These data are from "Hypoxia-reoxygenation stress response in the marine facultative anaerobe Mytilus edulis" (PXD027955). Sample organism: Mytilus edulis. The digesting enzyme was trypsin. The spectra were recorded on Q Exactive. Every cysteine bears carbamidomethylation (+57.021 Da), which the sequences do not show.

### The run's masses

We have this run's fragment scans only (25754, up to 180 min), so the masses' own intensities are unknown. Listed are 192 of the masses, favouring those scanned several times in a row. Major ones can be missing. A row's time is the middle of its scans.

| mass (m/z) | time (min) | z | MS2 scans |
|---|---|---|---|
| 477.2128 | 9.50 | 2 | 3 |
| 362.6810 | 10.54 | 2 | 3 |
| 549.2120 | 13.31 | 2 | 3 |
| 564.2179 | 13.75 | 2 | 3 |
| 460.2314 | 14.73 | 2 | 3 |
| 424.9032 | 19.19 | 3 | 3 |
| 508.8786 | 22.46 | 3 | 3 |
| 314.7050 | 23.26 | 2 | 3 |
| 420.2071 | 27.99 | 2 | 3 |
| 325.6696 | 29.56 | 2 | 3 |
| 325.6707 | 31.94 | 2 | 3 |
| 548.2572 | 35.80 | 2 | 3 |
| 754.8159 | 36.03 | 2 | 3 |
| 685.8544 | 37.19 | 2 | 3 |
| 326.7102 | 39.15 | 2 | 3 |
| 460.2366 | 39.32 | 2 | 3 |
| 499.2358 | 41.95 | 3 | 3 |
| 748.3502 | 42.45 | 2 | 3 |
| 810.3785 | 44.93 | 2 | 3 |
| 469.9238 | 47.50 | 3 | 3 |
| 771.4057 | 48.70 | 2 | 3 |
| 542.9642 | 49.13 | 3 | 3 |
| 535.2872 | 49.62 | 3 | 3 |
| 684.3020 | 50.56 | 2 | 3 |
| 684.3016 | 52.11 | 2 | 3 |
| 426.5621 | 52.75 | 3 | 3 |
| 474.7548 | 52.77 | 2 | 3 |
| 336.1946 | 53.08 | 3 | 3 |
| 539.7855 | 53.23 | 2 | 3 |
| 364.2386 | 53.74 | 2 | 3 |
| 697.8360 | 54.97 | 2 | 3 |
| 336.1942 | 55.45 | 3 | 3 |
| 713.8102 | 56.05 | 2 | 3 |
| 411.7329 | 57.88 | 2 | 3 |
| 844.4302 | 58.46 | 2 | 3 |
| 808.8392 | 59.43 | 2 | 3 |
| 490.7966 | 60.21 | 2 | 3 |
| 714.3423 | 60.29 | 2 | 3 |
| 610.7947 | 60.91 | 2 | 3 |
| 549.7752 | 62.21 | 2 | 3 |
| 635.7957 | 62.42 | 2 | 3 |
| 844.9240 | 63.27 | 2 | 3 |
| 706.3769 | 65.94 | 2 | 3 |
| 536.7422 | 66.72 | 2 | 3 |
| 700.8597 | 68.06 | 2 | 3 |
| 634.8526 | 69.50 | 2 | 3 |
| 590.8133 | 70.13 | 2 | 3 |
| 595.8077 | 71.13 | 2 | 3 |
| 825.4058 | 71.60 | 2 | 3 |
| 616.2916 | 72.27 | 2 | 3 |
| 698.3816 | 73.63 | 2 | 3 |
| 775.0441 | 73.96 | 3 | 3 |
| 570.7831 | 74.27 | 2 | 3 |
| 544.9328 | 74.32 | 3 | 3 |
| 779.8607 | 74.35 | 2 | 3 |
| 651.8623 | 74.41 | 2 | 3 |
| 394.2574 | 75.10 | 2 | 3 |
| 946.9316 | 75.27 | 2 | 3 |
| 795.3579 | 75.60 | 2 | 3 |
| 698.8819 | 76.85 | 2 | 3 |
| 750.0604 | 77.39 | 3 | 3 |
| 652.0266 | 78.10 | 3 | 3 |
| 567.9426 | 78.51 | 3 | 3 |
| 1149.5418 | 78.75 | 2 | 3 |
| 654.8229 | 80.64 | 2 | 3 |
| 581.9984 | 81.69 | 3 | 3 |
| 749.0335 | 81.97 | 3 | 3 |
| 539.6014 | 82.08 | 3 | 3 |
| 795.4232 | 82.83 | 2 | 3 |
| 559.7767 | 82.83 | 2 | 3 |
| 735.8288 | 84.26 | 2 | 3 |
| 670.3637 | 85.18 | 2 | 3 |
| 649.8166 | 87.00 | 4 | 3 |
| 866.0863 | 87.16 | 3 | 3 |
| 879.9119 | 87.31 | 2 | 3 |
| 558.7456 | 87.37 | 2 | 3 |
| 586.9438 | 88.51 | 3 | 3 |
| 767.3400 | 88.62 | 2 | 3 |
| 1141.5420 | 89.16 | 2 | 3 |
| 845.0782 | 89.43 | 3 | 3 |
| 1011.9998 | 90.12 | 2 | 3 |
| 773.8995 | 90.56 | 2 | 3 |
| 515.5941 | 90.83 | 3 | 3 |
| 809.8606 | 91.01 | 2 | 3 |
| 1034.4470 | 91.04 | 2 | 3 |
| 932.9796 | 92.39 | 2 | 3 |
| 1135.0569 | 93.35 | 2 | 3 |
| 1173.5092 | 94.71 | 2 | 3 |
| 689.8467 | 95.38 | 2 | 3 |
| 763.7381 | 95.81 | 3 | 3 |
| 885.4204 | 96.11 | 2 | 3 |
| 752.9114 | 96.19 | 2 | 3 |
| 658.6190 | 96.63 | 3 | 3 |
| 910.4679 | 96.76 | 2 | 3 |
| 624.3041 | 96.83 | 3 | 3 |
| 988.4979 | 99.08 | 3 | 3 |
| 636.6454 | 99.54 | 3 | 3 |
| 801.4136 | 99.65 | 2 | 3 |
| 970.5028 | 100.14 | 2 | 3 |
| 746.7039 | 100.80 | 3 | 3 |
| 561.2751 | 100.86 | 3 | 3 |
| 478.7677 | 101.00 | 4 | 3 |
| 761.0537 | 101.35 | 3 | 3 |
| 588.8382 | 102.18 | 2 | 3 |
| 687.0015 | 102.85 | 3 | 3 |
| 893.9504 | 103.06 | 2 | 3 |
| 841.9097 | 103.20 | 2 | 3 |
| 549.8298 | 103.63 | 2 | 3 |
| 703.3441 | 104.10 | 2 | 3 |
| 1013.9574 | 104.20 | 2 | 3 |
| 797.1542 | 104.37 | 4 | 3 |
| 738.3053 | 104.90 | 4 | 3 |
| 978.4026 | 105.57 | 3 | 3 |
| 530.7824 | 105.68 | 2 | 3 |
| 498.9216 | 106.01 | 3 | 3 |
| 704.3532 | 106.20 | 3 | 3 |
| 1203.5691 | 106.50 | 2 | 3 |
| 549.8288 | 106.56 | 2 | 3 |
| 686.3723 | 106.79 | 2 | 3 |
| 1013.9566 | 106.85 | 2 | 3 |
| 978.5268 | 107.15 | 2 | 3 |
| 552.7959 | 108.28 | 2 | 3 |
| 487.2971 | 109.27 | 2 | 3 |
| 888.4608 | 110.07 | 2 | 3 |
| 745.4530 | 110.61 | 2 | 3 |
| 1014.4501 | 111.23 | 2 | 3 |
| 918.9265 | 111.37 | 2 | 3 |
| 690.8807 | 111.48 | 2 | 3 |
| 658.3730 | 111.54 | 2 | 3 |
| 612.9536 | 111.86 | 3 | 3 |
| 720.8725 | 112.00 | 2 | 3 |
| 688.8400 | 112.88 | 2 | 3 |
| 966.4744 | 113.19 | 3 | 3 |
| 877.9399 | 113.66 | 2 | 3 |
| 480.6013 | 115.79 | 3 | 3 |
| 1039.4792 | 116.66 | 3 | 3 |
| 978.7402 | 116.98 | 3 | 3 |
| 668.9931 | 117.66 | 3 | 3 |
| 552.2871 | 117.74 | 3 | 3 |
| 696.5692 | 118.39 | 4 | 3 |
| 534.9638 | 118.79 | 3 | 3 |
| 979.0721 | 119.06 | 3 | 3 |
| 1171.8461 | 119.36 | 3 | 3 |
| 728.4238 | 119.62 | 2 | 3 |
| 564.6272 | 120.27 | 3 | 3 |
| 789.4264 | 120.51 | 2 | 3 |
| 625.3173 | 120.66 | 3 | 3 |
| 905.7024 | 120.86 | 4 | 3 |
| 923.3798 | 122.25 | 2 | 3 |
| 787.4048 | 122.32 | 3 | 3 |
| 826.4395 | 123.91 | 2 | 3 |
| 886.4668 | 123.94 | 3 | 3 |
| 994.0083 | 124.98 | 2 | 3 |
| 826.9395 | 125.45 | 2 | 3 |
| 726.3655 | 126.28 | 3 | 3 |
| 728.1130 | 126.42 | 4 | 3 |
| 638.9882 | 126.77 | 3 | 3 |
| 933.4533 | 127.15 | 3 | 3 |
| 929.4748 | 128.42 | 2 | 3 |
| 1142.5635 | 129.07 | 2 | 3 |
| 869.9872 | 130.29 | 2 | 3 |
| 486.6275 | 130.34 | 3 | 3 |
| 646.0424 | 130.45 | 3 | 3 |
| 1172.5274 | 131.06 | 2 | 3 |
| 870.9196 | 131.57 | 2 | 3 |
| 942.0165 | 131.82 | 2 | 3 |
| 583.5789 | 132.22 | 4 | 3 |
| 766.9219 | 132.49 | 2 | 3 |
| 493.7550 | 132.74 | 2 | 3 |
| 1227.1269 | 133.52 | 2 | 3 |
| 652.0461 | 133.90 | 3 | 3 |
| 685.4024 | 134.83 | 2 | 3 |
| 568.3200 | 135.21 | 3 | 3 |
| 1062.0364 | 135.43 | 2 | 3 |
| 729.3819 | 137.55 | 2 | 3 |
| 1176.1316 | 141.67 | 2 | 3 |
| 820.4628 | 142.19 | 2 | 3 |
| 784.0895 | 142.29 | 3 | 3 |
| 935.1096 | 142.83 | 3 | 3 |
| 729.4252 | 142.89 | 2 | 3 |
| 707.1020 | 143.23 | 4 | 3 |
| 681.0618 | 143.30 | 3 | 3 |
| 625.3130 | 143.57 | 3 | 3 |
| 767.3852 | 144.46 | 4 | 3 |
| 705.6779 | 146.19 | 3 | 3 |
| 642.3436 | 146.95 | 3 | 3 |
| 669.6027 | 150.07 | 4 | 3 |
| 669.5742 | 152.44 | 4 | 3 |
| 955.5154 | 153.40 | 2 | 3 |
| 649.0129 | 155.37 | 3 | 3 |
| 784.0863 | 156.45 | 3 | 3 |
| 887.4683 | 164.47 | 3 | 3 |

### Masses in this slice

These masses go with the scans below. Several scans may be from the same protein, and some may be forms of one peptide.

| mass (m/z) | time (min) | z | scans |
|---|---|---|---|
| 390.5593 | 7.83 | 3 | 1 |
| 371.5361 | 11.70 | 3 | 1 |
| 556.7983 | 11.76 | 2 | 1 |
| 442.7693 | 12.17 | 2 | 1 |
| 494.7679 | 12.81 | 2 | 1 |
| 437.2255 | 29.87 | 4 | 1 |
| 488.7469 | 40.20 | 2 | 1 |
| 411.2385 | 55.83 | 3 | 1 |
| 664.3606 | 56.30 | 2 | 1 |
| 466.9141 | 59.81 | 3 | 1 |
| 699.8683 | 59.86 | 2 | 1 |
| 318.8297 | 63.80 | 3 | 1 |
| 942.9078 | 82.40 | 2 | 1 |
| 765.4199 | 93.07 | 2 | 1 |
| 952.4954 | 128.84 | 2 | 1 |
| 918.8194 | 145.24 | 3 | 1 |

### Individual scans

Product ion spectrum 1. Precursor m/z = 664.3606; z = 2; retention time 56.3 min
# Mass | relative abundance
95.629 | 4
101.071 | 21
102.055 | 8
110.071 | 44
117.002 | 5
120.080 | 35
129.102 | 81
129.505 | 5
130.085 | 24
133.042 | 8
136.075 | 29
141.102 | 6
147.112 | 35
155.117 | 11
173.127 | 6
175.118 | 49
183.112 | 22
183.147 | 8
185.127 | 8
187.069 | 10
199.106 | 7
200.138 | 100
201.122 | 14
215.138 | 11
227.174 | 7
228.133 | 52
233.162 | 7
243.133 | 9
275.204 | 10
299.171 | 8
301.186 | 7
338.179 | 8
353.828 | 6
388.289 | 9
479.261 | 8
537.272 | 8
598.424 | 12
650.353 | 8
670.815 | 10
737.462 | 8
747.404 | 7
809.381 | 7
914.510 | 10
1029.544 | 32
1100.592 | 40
Suggested sequence: NLADSDNPILKK [confident, 99%]
Source protein: non-specific serine/threonine protein kinase (MEDL_32996, A0A8S3SMZ9)
Ions assigned: y1-H2O = 129.102, y1-NH3 = 130.085, y1 = 147.112, a2 = 200.138, b2 = 228.133, y2 = 275.204, b3 = 299.171, y3 = 388.289, y5 = 598.424, y8 = 914.510, y9 = 1029.544, y10 = 1100.592

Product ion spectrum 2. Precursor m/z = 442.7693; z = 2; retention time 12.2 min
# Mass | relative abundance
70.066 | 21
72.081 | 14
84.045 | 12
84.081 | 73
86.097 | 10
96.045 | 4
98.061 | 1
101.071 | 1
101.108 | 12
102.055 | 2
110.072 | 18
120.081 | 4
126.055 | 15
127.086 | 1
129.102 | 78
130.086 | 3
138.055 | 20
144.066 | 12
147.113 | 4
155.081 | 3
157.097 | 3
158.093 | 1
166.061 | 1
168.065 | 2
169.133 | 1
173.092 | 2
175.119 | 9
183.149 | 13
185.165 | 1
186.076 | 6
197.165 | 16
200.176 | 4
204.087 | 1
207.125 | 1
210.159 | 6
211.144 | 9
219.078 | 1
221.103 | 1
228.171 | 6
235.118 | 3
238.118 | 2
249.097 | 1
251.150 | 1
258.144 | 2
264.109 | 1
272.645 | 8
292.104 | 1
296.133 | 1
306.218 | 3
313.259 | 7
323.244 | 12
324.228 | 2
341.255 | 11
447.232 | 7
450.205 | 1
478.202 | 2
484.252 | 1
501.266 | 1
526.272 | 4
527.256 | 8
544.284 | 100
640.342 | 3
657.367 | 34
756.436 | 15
Suggested sequence: KVIPSANR [confident, 99%]
Source protein: Large ribosomal subunit protein uL2 (MEDL_49467, A0A8S3TTY1)
Ions assigned: Imm-P = 70.066, Imm-V = 72.081, Imm-K-NH3 = 84.081, Imm-L/I = 86.097, a1 = 101.108, y1-NH3 = 158.093, y1 = 175.119, a2 = 200.176, b2-H2O = 210.159, b2-NH3 = 211.144, b2 = 228.171, y5++ = 272.645, a3 = 313.259, b3-H2O = 323.244, b3-NH3 = 324.228, b3 = 341.255, y4 = 447.232, y5-H2O = 526.272, y5-NH3 = 527.256, y5 = 544.284, y6-NH3 = 640.342, y6 = 657.367, y7 = 756.436

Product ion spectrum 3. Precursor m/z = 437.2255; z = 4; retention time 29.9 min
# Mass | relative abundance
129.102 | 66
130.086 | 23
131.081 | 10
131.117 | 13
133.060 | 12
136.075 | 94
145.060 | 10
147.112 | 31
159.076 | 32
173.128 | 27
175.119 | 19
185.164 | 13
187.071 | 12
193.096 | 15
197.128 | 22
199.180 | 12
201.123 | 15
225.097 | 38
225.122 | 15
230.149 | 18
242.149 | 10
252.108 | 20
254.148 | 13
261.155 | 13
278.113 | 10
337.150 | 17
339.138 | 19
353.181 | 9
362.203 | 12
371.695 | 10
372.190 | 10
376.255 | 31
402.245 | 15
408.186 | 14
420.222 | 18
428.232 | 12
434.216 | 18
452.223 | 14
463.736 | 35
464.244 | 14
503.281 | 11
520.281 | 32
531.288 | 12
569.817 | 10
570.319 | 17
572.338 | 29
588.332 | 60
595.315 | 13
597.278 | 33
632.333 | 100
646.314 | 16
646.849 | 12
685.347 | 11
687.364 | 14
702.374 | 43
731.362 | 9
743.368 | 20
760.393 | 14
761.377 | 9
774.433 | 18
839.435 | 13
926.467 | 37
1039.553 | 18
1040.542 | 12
Suggested sequence: ASGGYATVISHNPDTKK [confident, 99%]
Source protein: Large ribosomal subunit protein uL2 (MEDL_49467, A0A8S3TTY1)
Ions assigned: y1-H2O = 129.102, y1-NH3 = 130.086, a2 = 131.081, Imm-Y = 136.075, y1 = 147.112, b2 = 159.076, internal GGY = 278.113, internal SHN = 339.138, y3 = 376.255, y7++ = 420.222, internal ISHN = 452.223, y8++ = 463.736, y9++ = 520.281, y10++ = 569.817, y5-H2O = 570.319, y5 = 588.332, y12-H2O++ = 646.849, y6-NH3 = 685.347, y6 = 702.374, y7 = 839.435, y8 = 926.467, y9 = 1039.553

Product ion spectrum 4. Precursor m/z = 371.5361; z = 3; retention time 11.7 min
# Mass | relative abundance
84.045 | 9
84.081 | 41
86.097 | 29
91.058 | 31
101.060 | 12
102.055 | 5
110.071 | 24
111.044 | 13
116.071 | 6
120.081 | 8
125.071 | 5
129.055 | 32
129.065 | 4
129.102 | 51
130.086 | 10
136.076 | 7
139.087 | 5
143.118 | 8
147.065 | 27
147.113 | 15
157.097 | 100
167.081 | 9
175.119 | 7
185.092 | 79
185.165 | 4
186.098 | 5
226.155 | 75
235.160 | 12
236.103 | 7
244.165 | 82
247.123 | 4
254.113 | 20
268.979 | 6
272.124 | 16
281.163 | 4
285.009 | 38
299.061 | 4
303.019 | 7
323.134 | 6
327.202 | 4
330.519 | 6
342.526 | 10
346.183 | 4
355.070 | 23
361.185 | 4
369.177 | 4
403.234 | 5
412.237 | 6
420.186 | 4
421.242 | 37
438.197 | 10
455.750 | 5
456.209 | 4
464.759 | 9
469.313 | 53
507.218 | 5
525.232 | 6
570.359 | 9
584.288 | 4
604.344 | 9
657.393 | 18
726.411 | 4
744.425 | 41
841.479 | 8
Suggested sequence: SPSPSSTPKPK [confident, 98%]
Source protein: LIM zinc-binding domain-containing protein (MEDL_68102, A0A8S3VFX6)
Ions assigned: Imm-K-NH3 = 84.081, y1-H2O = 129.102, y1-NH3 = 130.086, y1 = 147.113, a2 = 157.097, b2-H2O = 167.081, b2 = 185.092, b2 isotope = 186.098, y2-H2O = 226.155, y4++ = 235.160, y2 = 244.165, b3-H2O = 254.113, b3 = 272.124, y8+++ = 281.163, internal TPK = 327.202, y10+++ = 342.526, b4 = 369.177, y8-H2O++ = 412.237, y8++ = 421.242, b5-H2O = 438.197, y9-H2O++ = 455.750, b5 = 456.209, y9++ = 464.759, y4 = 469.313, b6-H2O = 525.232, y5 = 570.359, y6 = 657.393, y7-H2O = 726.411, y7 = 744.425, y8 = 841.479

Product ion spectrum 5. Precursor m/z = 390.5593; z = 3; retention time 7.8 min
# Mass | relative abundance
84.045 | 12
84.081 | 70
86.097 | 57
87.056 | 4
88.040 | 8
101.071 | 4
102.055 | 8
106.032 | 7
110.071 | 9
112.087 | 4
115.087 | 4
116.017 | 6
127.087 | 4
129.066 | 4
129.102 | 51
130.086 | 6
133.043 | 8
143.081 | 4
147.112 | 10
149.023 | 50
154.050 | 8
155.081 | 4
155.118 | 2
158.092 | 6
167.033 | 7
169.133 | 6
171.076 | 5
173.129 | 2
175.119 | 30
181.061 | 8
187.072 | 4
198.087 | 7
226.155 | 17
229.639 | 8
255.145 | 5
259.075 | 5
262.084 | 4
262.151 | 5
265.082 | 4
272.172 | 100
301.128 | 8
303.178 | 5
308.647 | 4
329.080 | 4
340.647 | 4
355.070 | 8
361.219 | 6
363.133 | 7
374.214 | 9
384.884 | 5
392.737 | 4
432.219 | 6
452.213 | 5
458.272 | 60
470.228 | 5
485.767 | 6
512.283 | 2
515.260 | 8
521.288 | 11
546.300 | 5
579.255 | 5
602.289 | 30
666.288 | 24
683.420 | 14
Suggested sequence: KAGETPKPVSR [confident, 99%]
Source protein: LIM zinc-binding domain-containing protein (MEDL_68102, A0A8S3VFX6)
Ions assigned: Imm-E-H2O = 84.045, Imm-K-NH3 = 84.081, Imm-E = 102.055, Imm-R-NH3 = 112.087, y1-NH3 = 158.092, y1 = 175.119, y4++ = 229.639, y2 = 262.151, y3 = 361.219, prec-NH3+++ = 384.884, y7++ = 392.737, y4 = 458.272, b5-NH3 = 470.228, y9++ = 485.767, y10-H2O++ = 512.283, y10++ = 521.288, y6 = 683.420

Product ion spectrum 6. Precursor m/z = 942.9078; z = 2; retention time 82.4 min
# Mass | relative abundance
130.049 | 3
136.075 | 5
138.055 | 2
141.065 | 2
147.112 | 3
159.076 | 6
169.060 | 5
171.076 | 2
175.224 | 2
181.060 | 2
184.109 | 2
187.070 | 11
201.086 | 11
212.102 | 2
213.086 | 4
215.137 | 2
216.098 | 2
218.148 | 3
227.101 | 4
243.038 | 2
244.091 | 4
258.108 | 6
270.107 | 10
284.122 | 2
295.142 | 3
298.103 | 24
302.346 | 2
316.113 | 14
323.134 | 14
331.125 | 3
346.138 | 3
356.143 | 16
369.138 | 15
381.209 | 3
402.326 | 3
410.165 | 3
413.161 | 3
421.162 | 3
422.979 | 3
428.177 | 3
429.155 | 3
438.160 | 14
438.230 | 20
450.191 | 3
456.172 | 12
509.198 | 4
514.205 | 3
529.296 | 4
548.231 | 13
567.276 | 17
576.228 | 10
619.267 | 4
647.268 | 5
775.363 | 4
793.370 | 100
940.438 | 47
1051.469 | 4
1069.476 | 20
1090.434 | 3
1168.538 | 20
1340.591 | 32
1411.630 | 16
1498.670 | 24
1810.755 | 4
Suggested sequence: EGEASAGDVEFPEEGYAK [confident, 99%]
Source protein: LIM zinc-binding domain-containing protein (MEDL_68102, A0A8S3VFX6)
Ions assigned: Imm-Y = 136.075, y1 = 147.112, a2 = 159.076, b2-H2O = 169.060, b2 = 187.070, internal EA = 201.086, internal SAG = 216.098, y2 = 218.148, internal PE = 227.101, internal AGD = 244.091, internal GEA = 258.108, b3-H2O = 298.103, b3 = 316.113, internal SAGD = 331.125, internal PEE = 356.143, b4-H2O = 369.138, y3 = 381.209, internal PEEG = 413.161, y4 = 438.230, b5-H2O = 456.172, y5 = 567.276, internal PEEGY = 576.228, internal PEEGYA = 647.268, y7-H2O = 775.363, y7 = 793.370, y8 = 940.438, y9-H2O = 1051.469, y9 = 1069.476, y10 = 1168.538, y12 = 1340.591, y13 = 1411.630, y14 = 1498.670

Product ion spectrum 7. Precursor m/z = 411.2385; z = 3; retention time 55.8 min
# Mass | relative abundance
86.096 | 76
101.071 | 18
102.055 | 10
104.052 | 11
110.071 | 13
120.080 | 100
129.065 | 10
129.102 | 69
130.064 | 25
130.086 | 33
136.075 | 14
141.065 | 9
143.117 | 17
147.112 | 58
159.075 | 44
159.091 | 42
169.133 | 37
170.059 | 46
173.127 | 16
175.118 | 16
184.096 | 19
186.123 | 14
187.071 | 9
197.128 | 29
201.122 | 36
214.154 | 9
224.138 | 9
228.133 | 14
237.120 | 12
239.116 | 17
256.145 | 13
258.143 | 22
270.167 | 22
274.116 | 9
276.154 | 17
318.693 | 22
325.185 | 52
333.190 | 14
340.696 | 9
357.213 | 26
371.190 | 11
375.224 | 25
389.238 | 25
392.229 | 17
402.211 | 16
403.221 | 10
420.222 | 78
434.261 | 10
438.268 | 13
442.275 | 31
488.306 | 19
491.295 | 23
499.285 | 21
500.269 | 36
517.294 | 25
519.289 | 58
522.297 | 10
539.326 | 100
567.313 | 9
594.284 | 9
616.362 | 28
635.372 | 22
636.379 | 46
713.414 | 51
Suggested sequence: KGSFVPVQLEK [confident, 99%]
Source protein: LIM zinc-binding domain-containing protein (MEDL_68102, A0A8S3VFX6)
Ions assigned: Imm-L/I = 86.096, Imm-Q = 101.071, Imm-E = 102.055, Imm-F = 120.080, y1-H2O = 129.102, y1-NH3 = 130.086, y1 = 147.112, b2 = 186.123, y2-H2O = 258.143, y2 = 276.154, internal PVQ = 325.185, y6++ = 357.213, internal QLE = 371.190, y3 = 389.238, a4 = 392.229, b4-H2O = 402.211, b4 = 420.222, internal PVQL = 438.268, a5 = 491.295, y4-H2O = 499.285, y4-NH3 = 500.269, y4 = 517.294, b5 = 519.289, internal PVQLE = 567.313, y5 = 616.362, y6 = 713.414

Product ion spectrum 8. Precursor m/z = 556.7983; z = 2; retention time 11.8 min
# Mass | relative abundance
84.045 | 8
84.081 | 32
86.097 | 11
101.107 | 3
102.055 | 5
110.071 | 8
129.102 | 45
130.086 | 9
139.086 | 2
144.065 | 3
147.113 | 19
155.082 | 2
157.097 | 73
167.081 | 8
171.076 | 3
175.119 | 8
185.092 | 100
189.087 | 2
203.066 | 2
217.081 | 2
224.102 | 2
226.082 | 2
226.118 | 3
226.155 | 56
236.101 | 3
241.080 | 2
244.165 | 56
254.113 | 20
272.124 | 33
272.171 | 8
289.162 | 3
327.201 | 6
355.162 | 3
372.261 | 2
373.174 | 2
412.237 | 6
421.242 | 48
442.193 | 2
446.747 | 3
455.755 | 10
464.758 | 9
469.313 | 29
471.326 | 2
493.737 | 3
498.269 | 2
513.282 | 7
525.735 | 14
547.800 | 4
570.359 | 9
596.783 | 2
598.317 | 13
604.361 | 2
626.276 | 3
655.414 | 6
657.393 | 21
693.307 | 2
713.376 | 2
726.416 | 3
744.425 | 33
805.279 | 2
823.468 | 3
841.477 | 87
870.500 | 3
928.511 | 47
The same neutral mass as scan 4, at another charge and at about the same time. Shared peaks include scan 4's y2, y4, y5, y6, y7, y8, y8++ and y9++.
Suggested sequence: SPSPSSTPKPK [confident, 99%]
Source protein: LIM zinc-binding domain-containing protein (MEDL_68102, A0A8S3VFX6)
Ions assigned: Imm-K-NH3 = 84.081, Imm-K = 101.107, y1-H2O = 129.102, y1-NH3 = 130.086, y1 = 147.113, a2 = 157.097, b2-H2O = 167.081, internal ST-H2O = 171.076, b2 = 185.092, internal ST = 189.087, y2-H2O = 226.155, y2 = 244.165, b3-H2O = 254.113, b3 = 272.124, internal TPK = 327.201, y3 = 372.261, internal PSST = 373.174, y8-H2O++ = 412.237, y8++ = 421.242, y9-H2O++ = 455.755, y9++ = 464.758, y4 = 469.313, y10++ = 513.282, prec-H2O++ = 547.800, y5 = 570.359, internal PSSTPK = 598.317, b7-H2O = 626.276, y6 = 657.393, y7-H2O = 726.416, y7 = 744.425, y8-H2O = 823.468, y8 = 841.477, y9 = 928.511

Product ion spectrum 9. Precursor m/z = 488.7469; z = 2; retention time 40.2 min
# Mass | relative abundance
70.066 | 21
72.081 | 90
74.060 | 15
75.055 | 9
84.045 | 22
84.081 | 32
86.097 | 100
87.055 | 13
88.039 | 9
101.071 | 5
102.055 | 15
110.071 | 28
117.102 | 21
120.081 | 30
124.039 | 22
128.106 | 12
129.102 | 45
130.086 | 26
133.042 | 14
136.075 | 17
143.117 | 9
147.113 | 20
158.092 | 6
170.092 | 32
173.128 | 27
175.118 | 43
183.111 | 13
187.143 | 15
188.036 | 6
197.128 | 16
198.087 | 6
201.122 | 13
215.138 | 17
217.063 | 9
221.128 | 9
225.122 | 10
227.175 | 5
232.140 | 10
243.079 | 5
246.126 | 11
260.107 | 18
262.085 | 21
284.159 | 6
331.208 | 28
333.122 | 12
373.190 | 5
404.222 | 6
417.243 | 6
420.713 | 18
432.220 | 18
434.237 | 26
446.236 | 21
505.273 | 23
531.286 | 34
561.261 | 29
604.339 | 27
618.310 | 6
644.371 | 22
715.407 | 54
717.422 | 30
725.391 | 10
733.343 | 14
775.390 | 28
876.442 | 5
Suggested sequence: TACINEIR [doubtful, 35%]; else TCAINEIR [doubtful, 30%]; else none of these [doubtful, 35%]
The order of two neighbouring residues is in doubt.
Source protein: VWFD domain-containing protein (MEDL_58016, A0A8S3UIS3), if the peptide is right
Ions assigned, assuming the first: a1 = 74.060, Imm-E-H2O = 84.045, Imm-L/I = 86.097, Imm-N = 87.055, Imm-E = 102.055, Imm-C(cam) = 133.042, y1-NH3 = 158.092, y1 = 175.118, b3 = 333.122, y3 = 417.243, y4 = 531.286, y5 = 644.371

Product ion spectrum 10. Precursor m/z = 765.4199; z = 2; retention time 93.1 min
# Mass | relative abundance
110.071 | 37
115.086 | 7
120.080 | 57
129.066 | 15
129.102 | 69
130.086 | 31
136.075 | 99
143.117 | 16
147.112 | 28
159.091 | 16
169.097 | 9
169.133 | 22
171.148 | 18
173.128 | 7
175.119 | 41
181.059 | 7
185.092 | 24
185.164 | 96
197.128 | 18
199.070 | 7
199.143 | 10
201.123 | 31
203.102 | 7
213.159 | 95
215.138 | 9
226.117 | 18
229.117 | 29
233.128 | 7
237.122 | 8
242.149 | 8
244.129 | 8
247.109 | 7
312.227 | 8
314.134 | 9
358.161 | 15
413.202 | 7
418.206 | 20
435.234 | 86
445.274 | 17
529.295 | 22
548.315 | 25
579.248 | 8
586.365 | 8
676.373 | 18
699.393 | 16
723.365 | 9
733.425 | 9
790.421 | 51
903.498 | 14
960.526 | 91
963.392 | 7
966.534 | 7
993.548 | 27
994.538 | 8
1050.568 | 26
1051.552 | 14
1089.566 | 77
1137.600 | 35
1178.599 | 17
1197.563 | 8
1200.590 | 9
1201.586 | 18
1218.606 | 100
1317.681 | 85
Suggested sequence: LVVEEGLNQLPYR [confident, 99%]
Source protein: Uracil phosphoribosyltransferase homolog (MEDL_53016, A0A8S3U589)
Ions assigned: Imm-Y = 136.075, internal VV-CO = 171.148, y1 = 175.119, a2 = 185.164, internal VV = 199.143, internal VE-CO = 201.123, b2 = 213.159, internal VE = 229.117, internal QL = 242.149, b3 = 312.227, internal VEE = 358.161, y3-NH3 = 418.206, y3 = 435.234, y4 = 548.315, y5 = 676.373, y6 = 790.421, y7 = 903.498, y8 = 960.526, y9 = 1089.566, y10-H2O = 1200.590, y10-NH3 = 1201.586, y10 = 1218.606, y11 = 1317.681

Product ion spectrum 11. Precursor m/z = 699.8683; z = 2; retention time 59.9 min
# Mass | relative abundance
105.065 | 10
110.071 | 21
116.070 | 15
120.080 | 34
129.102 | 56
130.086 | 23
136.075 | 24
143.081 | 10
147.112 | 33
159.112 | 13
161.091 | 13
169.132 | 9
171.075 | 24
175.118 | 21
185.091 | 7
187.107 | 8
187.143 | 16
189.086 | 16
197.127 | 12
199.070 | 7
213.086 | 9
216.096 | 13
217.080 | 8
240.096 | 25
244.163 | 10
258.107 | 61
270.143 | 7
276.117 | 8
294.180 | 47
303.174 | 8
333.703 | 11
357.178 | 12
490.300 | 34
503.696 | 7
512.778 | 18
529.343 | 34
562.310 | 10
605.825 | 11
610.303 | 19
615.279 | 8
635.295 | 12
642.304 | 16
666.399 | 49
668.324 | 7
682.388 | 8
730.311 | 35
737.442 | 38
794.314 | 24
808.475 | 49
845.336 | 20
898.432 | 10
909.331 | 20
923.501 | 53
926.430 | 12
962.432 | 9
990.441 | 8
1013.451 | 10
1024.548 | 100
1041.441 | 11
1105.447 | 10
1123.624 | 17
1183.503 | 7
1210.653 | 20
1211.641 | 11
Suggested sequence: STSVTDAAHGALLR [confident, 99%]
Source protein: IolG (MEDL_37342, A0A8S3SU72)
Ions assigned: Imm-H = 110.071, internal AA = 143.081, internal SV-CO = 159.112, a2 = 161.091, b2-H2O = 171.075, y1 = 175.118, internal SV = 187.107, b2 = 189.086, internal TD-H2O = 199.070, internal TD = 217.080, b3-H2O = 258.107, b3 = 276.117, b4-H2O = 357.178, y10++ = 512.778, y5 = 529.343, y11++ = 562.310, y12++ = 605.825, y6 = 666.399, y7 = 737.442, y8 = 808.475, y9 = 923.501, y10 = 1024.548, y11 = 1123.624, y12 = 1210.653

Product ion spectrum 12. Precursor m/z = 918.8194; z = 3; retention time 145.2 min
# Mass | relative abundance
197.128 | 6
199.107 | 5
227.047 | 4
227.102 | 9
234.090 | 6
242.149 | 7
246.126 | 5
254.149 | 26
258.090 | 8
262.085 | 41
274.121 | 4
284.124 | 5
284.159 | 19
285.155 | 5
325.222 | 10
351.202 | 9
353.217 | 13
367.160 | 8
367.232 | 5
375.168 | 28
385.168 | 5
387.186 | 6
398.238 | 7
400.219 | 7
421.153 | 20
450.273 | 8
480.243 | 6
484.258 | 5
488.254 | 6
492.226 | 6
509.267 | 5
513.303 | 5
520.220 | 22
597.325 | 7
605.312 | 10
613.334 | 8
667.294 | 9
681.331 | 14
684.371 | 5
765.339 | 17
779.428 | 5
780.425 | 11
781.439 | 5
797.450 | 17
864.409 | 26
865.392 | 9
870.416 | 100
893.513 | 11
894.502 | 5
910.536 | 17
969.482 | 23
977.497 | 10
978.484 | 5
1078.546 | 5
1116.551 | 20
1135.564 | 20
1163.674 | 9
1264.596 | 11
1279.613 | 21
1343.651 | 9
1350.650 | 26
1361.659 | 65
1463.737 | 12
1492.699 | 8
Suggested sequence: ASLQIGNILPVGVMPEGTIVCSLEEK [confident, 99%]
Source protein: Large ribosomal subunit protein uL2 (MEDL_49467, A0A8S3TTY1)
Ions assigned: b3-H2O = 254.149, internal PEG = 284.124, internal IGN = 285.155, internal PVGV = 353.217, internal LPVG = 367.232, internal PEGT = 385.168, y3-H2O = 387.186, internal IGNI = 398.238, b4 = 400.219, y8-H2O++ = 480.243, internal PVGVM = 484.258, b5 = 513.303, internal PEGTIV = 597.325, y5 = 605.312, y12++ = 681.331, b7 = 684.371, y6 = 765.339, b8-NH3 = 780.425, b8 = 797.450, y7 = 864.409, b9-NH3 = 893.513, b9 = 910.536, y8 = 977.497, y9 = 1078.546, y10 = 1135.564, b12 = 1163.674, y11 = 1264.596, y12-H2O = 1343.651, y12 = 1361.659, y13 = 1492.699

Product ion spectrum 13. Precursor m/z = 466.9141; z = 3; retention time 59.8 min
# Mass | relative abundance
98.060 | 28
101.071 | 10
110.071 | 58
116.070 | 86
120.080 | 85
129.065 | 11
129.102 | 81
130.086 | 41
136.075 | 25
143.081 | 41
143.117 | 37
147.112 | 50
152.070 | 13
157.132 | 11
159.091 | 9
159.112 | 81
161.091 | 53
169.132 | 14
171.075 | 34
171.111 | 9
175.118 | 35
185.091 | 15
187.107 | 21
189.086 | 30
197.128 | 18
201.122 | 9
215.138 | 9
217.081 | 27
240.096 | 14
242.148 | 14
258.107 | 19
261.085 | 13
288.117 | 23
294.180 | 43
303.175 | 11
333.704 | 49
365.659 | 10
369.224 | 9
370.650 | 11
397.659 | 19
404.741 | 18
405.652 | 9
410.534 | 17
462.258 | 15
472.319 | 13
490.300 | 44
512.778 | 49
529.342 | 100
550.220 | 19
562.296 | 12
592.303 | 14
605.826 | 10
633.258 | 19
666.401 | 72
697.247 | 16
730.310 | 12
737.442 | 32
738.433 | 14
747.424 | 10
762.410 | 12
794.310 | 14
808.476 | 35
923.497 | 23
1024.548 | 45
The same neutral mass as scan 11, in a different charge state and at about the same time. The peaks in common include that scan's y5, y6, y7, y8, y9, y10, y10++ and y12++.
Suggested sequence: STSVTDAAHGALLR [confident, 99%]
Source protein: IolG (MEDL_37342, A0A8S3SU72)
Ions assigned: Imm-H = 110.071, a2 = 161.091, b2-H2O = 171.075, y1 = 175.118, b2 = 189.086, internal GAL = 242.148, b3-H2O = 258.107, internal TDA = 288.117, y6++ = 333.704, y7++ = 369.224, y8++ = 404.741, y9++ = 462.258, y4 = 472.319, y10++ = 512.778, y5 = 529.342, y12++ = 605.826, y6 = 666.401, y7 = 737.442, y8 = 808.476, y9 = 923.497, y10 = 1024.548

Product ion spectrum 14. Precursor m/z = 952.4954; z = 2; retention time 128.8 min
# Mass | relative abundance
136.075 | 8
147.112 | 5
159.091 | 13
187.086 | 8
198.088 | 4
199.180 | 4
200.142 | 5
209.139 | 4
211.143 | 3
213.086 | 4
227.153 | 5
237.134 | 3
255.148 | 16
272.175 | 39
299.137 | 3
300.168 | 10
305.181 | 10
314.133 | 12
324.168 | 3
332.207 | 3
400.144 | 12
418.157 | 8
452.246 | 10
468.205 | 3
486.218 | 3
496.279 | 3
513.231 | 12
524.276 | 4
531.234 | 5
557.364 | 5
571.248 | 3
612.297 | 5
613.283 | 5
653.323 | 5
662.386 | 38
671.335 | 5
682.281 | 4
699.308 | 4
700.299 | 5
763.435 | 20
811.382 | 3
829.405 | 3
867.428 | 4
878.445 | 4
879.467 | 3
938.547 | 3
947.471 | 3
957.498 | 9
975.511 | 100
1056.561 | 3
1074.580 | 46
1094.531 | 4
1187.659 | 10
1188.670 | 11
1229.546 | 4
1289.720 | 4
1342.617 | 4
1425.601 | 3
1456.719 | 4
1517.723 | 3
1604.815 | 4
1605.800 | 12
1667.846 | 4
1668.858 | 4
Suggested sequence: WISDNTIVPDTPLFSAK [confident, 99%]
Source protein: non-specific serine/threonine protein kinase (MEDL_32996, A0A8S3SMZ9)
Ions assigned: y1 = 147.112, Imm-W = 159.091, internal PL = 211.143, internal PD = 213.086, a2 = 272.175, b2 = 300.168, y3 = 305.181, internal PDT = 314.133, internal SDNT = 418.157, y4 = 452.246, y6 = 662.386, internal PDTPLF = 671.335, b6-H2O = 699.308, b6-NH3 = 700.299, y7 = 763.435, y8 = 878.445, y9-H2O = 957.498, y9 = 975.511, y10-H2O = 1056.561, y10 = 1074.580, y11 = 1187.659, y11 isotope = 1188.670, y15 = 1604.815

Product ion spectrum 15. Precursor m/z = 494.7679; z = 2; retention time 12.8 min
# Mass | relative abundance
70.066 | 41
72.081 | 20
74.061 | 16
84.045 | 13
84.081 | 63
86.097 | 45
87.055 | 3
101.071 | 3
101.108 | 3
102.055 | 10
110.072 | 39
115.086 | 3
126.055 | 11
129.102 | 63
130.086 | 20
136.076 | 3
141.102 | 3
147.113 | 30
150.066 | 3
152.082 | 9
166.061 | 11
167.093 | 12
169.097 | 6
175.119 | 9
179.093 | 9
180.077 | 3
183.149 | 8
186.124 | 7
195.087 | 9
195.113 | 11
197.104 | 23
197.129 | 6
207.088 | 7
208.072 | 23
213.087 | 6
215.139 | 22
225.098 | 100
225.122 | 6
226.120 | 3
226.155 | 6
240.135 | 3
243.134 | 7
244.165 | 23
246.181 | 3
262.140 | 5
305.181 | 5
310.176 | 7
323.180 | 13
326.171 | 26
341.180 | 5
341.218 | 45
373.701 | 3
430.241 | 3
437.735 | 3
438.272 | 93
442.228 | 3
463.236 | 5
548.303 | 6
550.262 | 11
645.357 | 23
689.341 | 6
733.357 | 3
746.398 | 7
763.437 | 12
Suggested sequence: ELTPDKTGK [confident, 99%]
Source protein: LIM zinc-binding domain-containing protein (MEDL_68102, A0A8S3VFX6)
Ions assigned: Imm-P = 70.066, Imm-T = 74.061, Imm-E-H2O = 84.045, Imm-K-NH3 = 84.081, Imm-L/I = 86.097, Imm-K = 101.108, a1 = 102.055, y1-H2O = 129.102, y1-NH3 = 130.086, y1 = 147.113, y2-H2O = 186.124, a2 = 215.139, b2-H2O = 225.122, b2 = 243.134, y3 = 305.181, y6++ = 323.180, b3-H2O = 326.171, internal PDK = 341.180, y7++ = 373.701, y8++ = 430.241, internal TPDK = 442.228, y5 = 548.303, y6 = 645.357, y7 = 746.398

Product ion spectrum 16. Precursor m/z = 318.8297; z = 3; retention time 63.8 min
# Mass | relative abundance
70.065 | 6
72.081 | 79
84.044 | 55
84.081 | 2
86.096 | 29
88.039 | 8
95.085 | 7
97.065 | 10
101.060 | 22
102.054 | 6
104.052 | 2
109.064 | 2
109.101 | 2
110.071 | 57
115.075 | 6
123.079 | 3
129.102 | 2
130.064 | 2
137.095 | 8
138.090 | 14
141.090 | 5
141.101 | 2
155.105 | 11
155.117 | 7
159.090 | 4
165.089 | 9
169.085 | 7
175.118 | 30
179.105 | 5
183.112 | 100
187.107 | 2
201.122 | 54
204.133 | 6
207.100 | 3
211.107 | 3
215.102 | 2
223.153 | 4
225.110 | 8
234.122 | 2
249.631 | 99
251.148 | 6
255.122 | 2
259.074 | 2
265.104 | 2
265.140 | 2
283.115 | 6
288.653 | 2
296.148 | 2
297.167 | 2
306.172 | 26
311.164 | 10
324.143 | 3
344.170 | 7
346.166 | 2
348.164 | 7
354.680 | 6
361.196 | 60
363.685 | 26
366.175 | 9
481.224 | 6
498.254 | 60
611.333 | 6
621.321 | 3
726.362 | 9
Suggested sequence: EVDLHWR [confident, 99%]
Source protein: non-specific serine/threonine protein kinase (MEDL_32996, A0A8S3SMZ9)
Ions assigned: Imm-V = 72.081, Imm-E-H2O = 84.044, Imm-L/I = 86.096, Imm-D = 88.039, a1 = 102.054, Imm-H = 110.071, Imm-W = 159.090, y1 = 175.118, internal VD-CO = 187.107, a2 = 201.122, b2-H2O = 211.107, internal VD = 215.102, internal LH-CO = 223.153, y3++ = 249.631, internal LH = 251.148, internal HW-CO = 296.148, y4++ = 306.172, internal HW = 324.143, y2-NH3 = 344.170, y5-H2O++ = 354.680, y2 = 361.196, y5++ = 363.685, internal DLH = 366.175, y3-NH3 = 481.224, y3 = 498.254, y4 = 611.333, y5 = 726.362

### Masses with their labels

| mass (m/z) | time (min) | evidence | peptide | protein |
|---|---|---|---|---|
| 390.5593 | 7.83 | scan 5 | KAGETPKPVSR | LIM zinc-binding domain-containing protein (A0A8S3VFX6) |
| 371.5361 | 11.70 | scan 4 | SPSPSSTPKPK | LIM zinc-binding domain-containing protein (A0A8S3VFX6) |
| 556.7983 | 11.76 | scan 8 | SPSPSSTPKPK | LIM zinc-binding domain-containing protein (A0A8S3VFX6) |
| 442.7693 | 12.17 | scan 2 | KVIPSANR | Large ribosomal subunit protein uL2 (A0A8S3TTY1) |
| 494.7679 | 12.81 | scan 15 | ELTPDKTGK | LIM zinc-binding domain-containing protein (A0A8S3VFX6) |
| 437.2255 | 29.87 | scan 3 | ASGGYATVISHNPDTKK | Large ribosomal subunit protein uL2 (A0A8S3TTY1) |
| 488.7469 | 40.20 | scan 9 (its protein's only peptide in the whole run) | TACINEIR (only a guess) | VWFD domain-containing protein (A0A8S3UIS3), if the peptide is right (rests on one peptide) |
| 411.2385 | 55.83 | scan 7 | KGSFVPVQLEK | LIM zinc-binding domain-containing protein (A0A8S3VFX6) |
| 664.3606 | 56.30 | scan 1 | NLADSDNPILKK | non-specific serine/threonine protein kinase (A0A8S3SMZ9) |
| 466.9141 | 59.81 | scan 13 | STSVTDAAHGALLR | IolG (A0A8S3SU72) |
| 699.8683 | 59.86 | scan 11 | STSVTDAAHGALLR | IolG (A0A8S3SU72) |
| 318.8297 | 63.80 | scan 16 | EVDLHWR | non-specific serine/threonine protein kinase (A0A8S3SMZ9) |
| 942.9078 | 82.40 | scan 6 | EGEASAGDVEFPEEGYAK | LIM zinc-binding domain-containing protein (A0A8S3VFX6) |
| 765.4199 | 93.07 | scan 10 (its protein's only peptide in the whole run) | LVVEEGLNQLPYR | Uracil phosphoribosyltransferase homolog (A0A8S3U589) (rests on one peptide) |
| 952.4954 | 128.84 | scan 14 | WISDNTIVPDTPLFSAK | non-specific serine/threonine protein kinase (A0A8S3SMZ9) |
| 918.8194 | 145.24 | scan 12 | ASLQIGNILPVGVMPEGTIVCSLEEK | Large ribosomal subunit protein uL2 (A0A8S3TTY1) |

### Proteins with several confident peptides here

- Scans 1, 14 and 16: 3 peptides of non-specific serine/threonine protein kinase (MEDL_32996, A0A8S3SMZ9). These scans cover residues 63-69, 283-299 and 333-344 of its 354 residues.
- Scans 2, 3 and 12: 3 peptides of Large ribosomal subunit protein uL2 (MEDL_49467, A0A8S3TTY1). These scans cover residues 119-144, 154-170 and 181-188 of its 285 residues.
- Scans 4, 5, 6, 7, 8 and 15: 5 peptides of LIM zinc-binding domain-containing protein (MEDL_68102, A0A8S3VFX6). These scans cover residues 293-301, 366-376, 494-511, 618-628 and 655-665 of its 750 residues.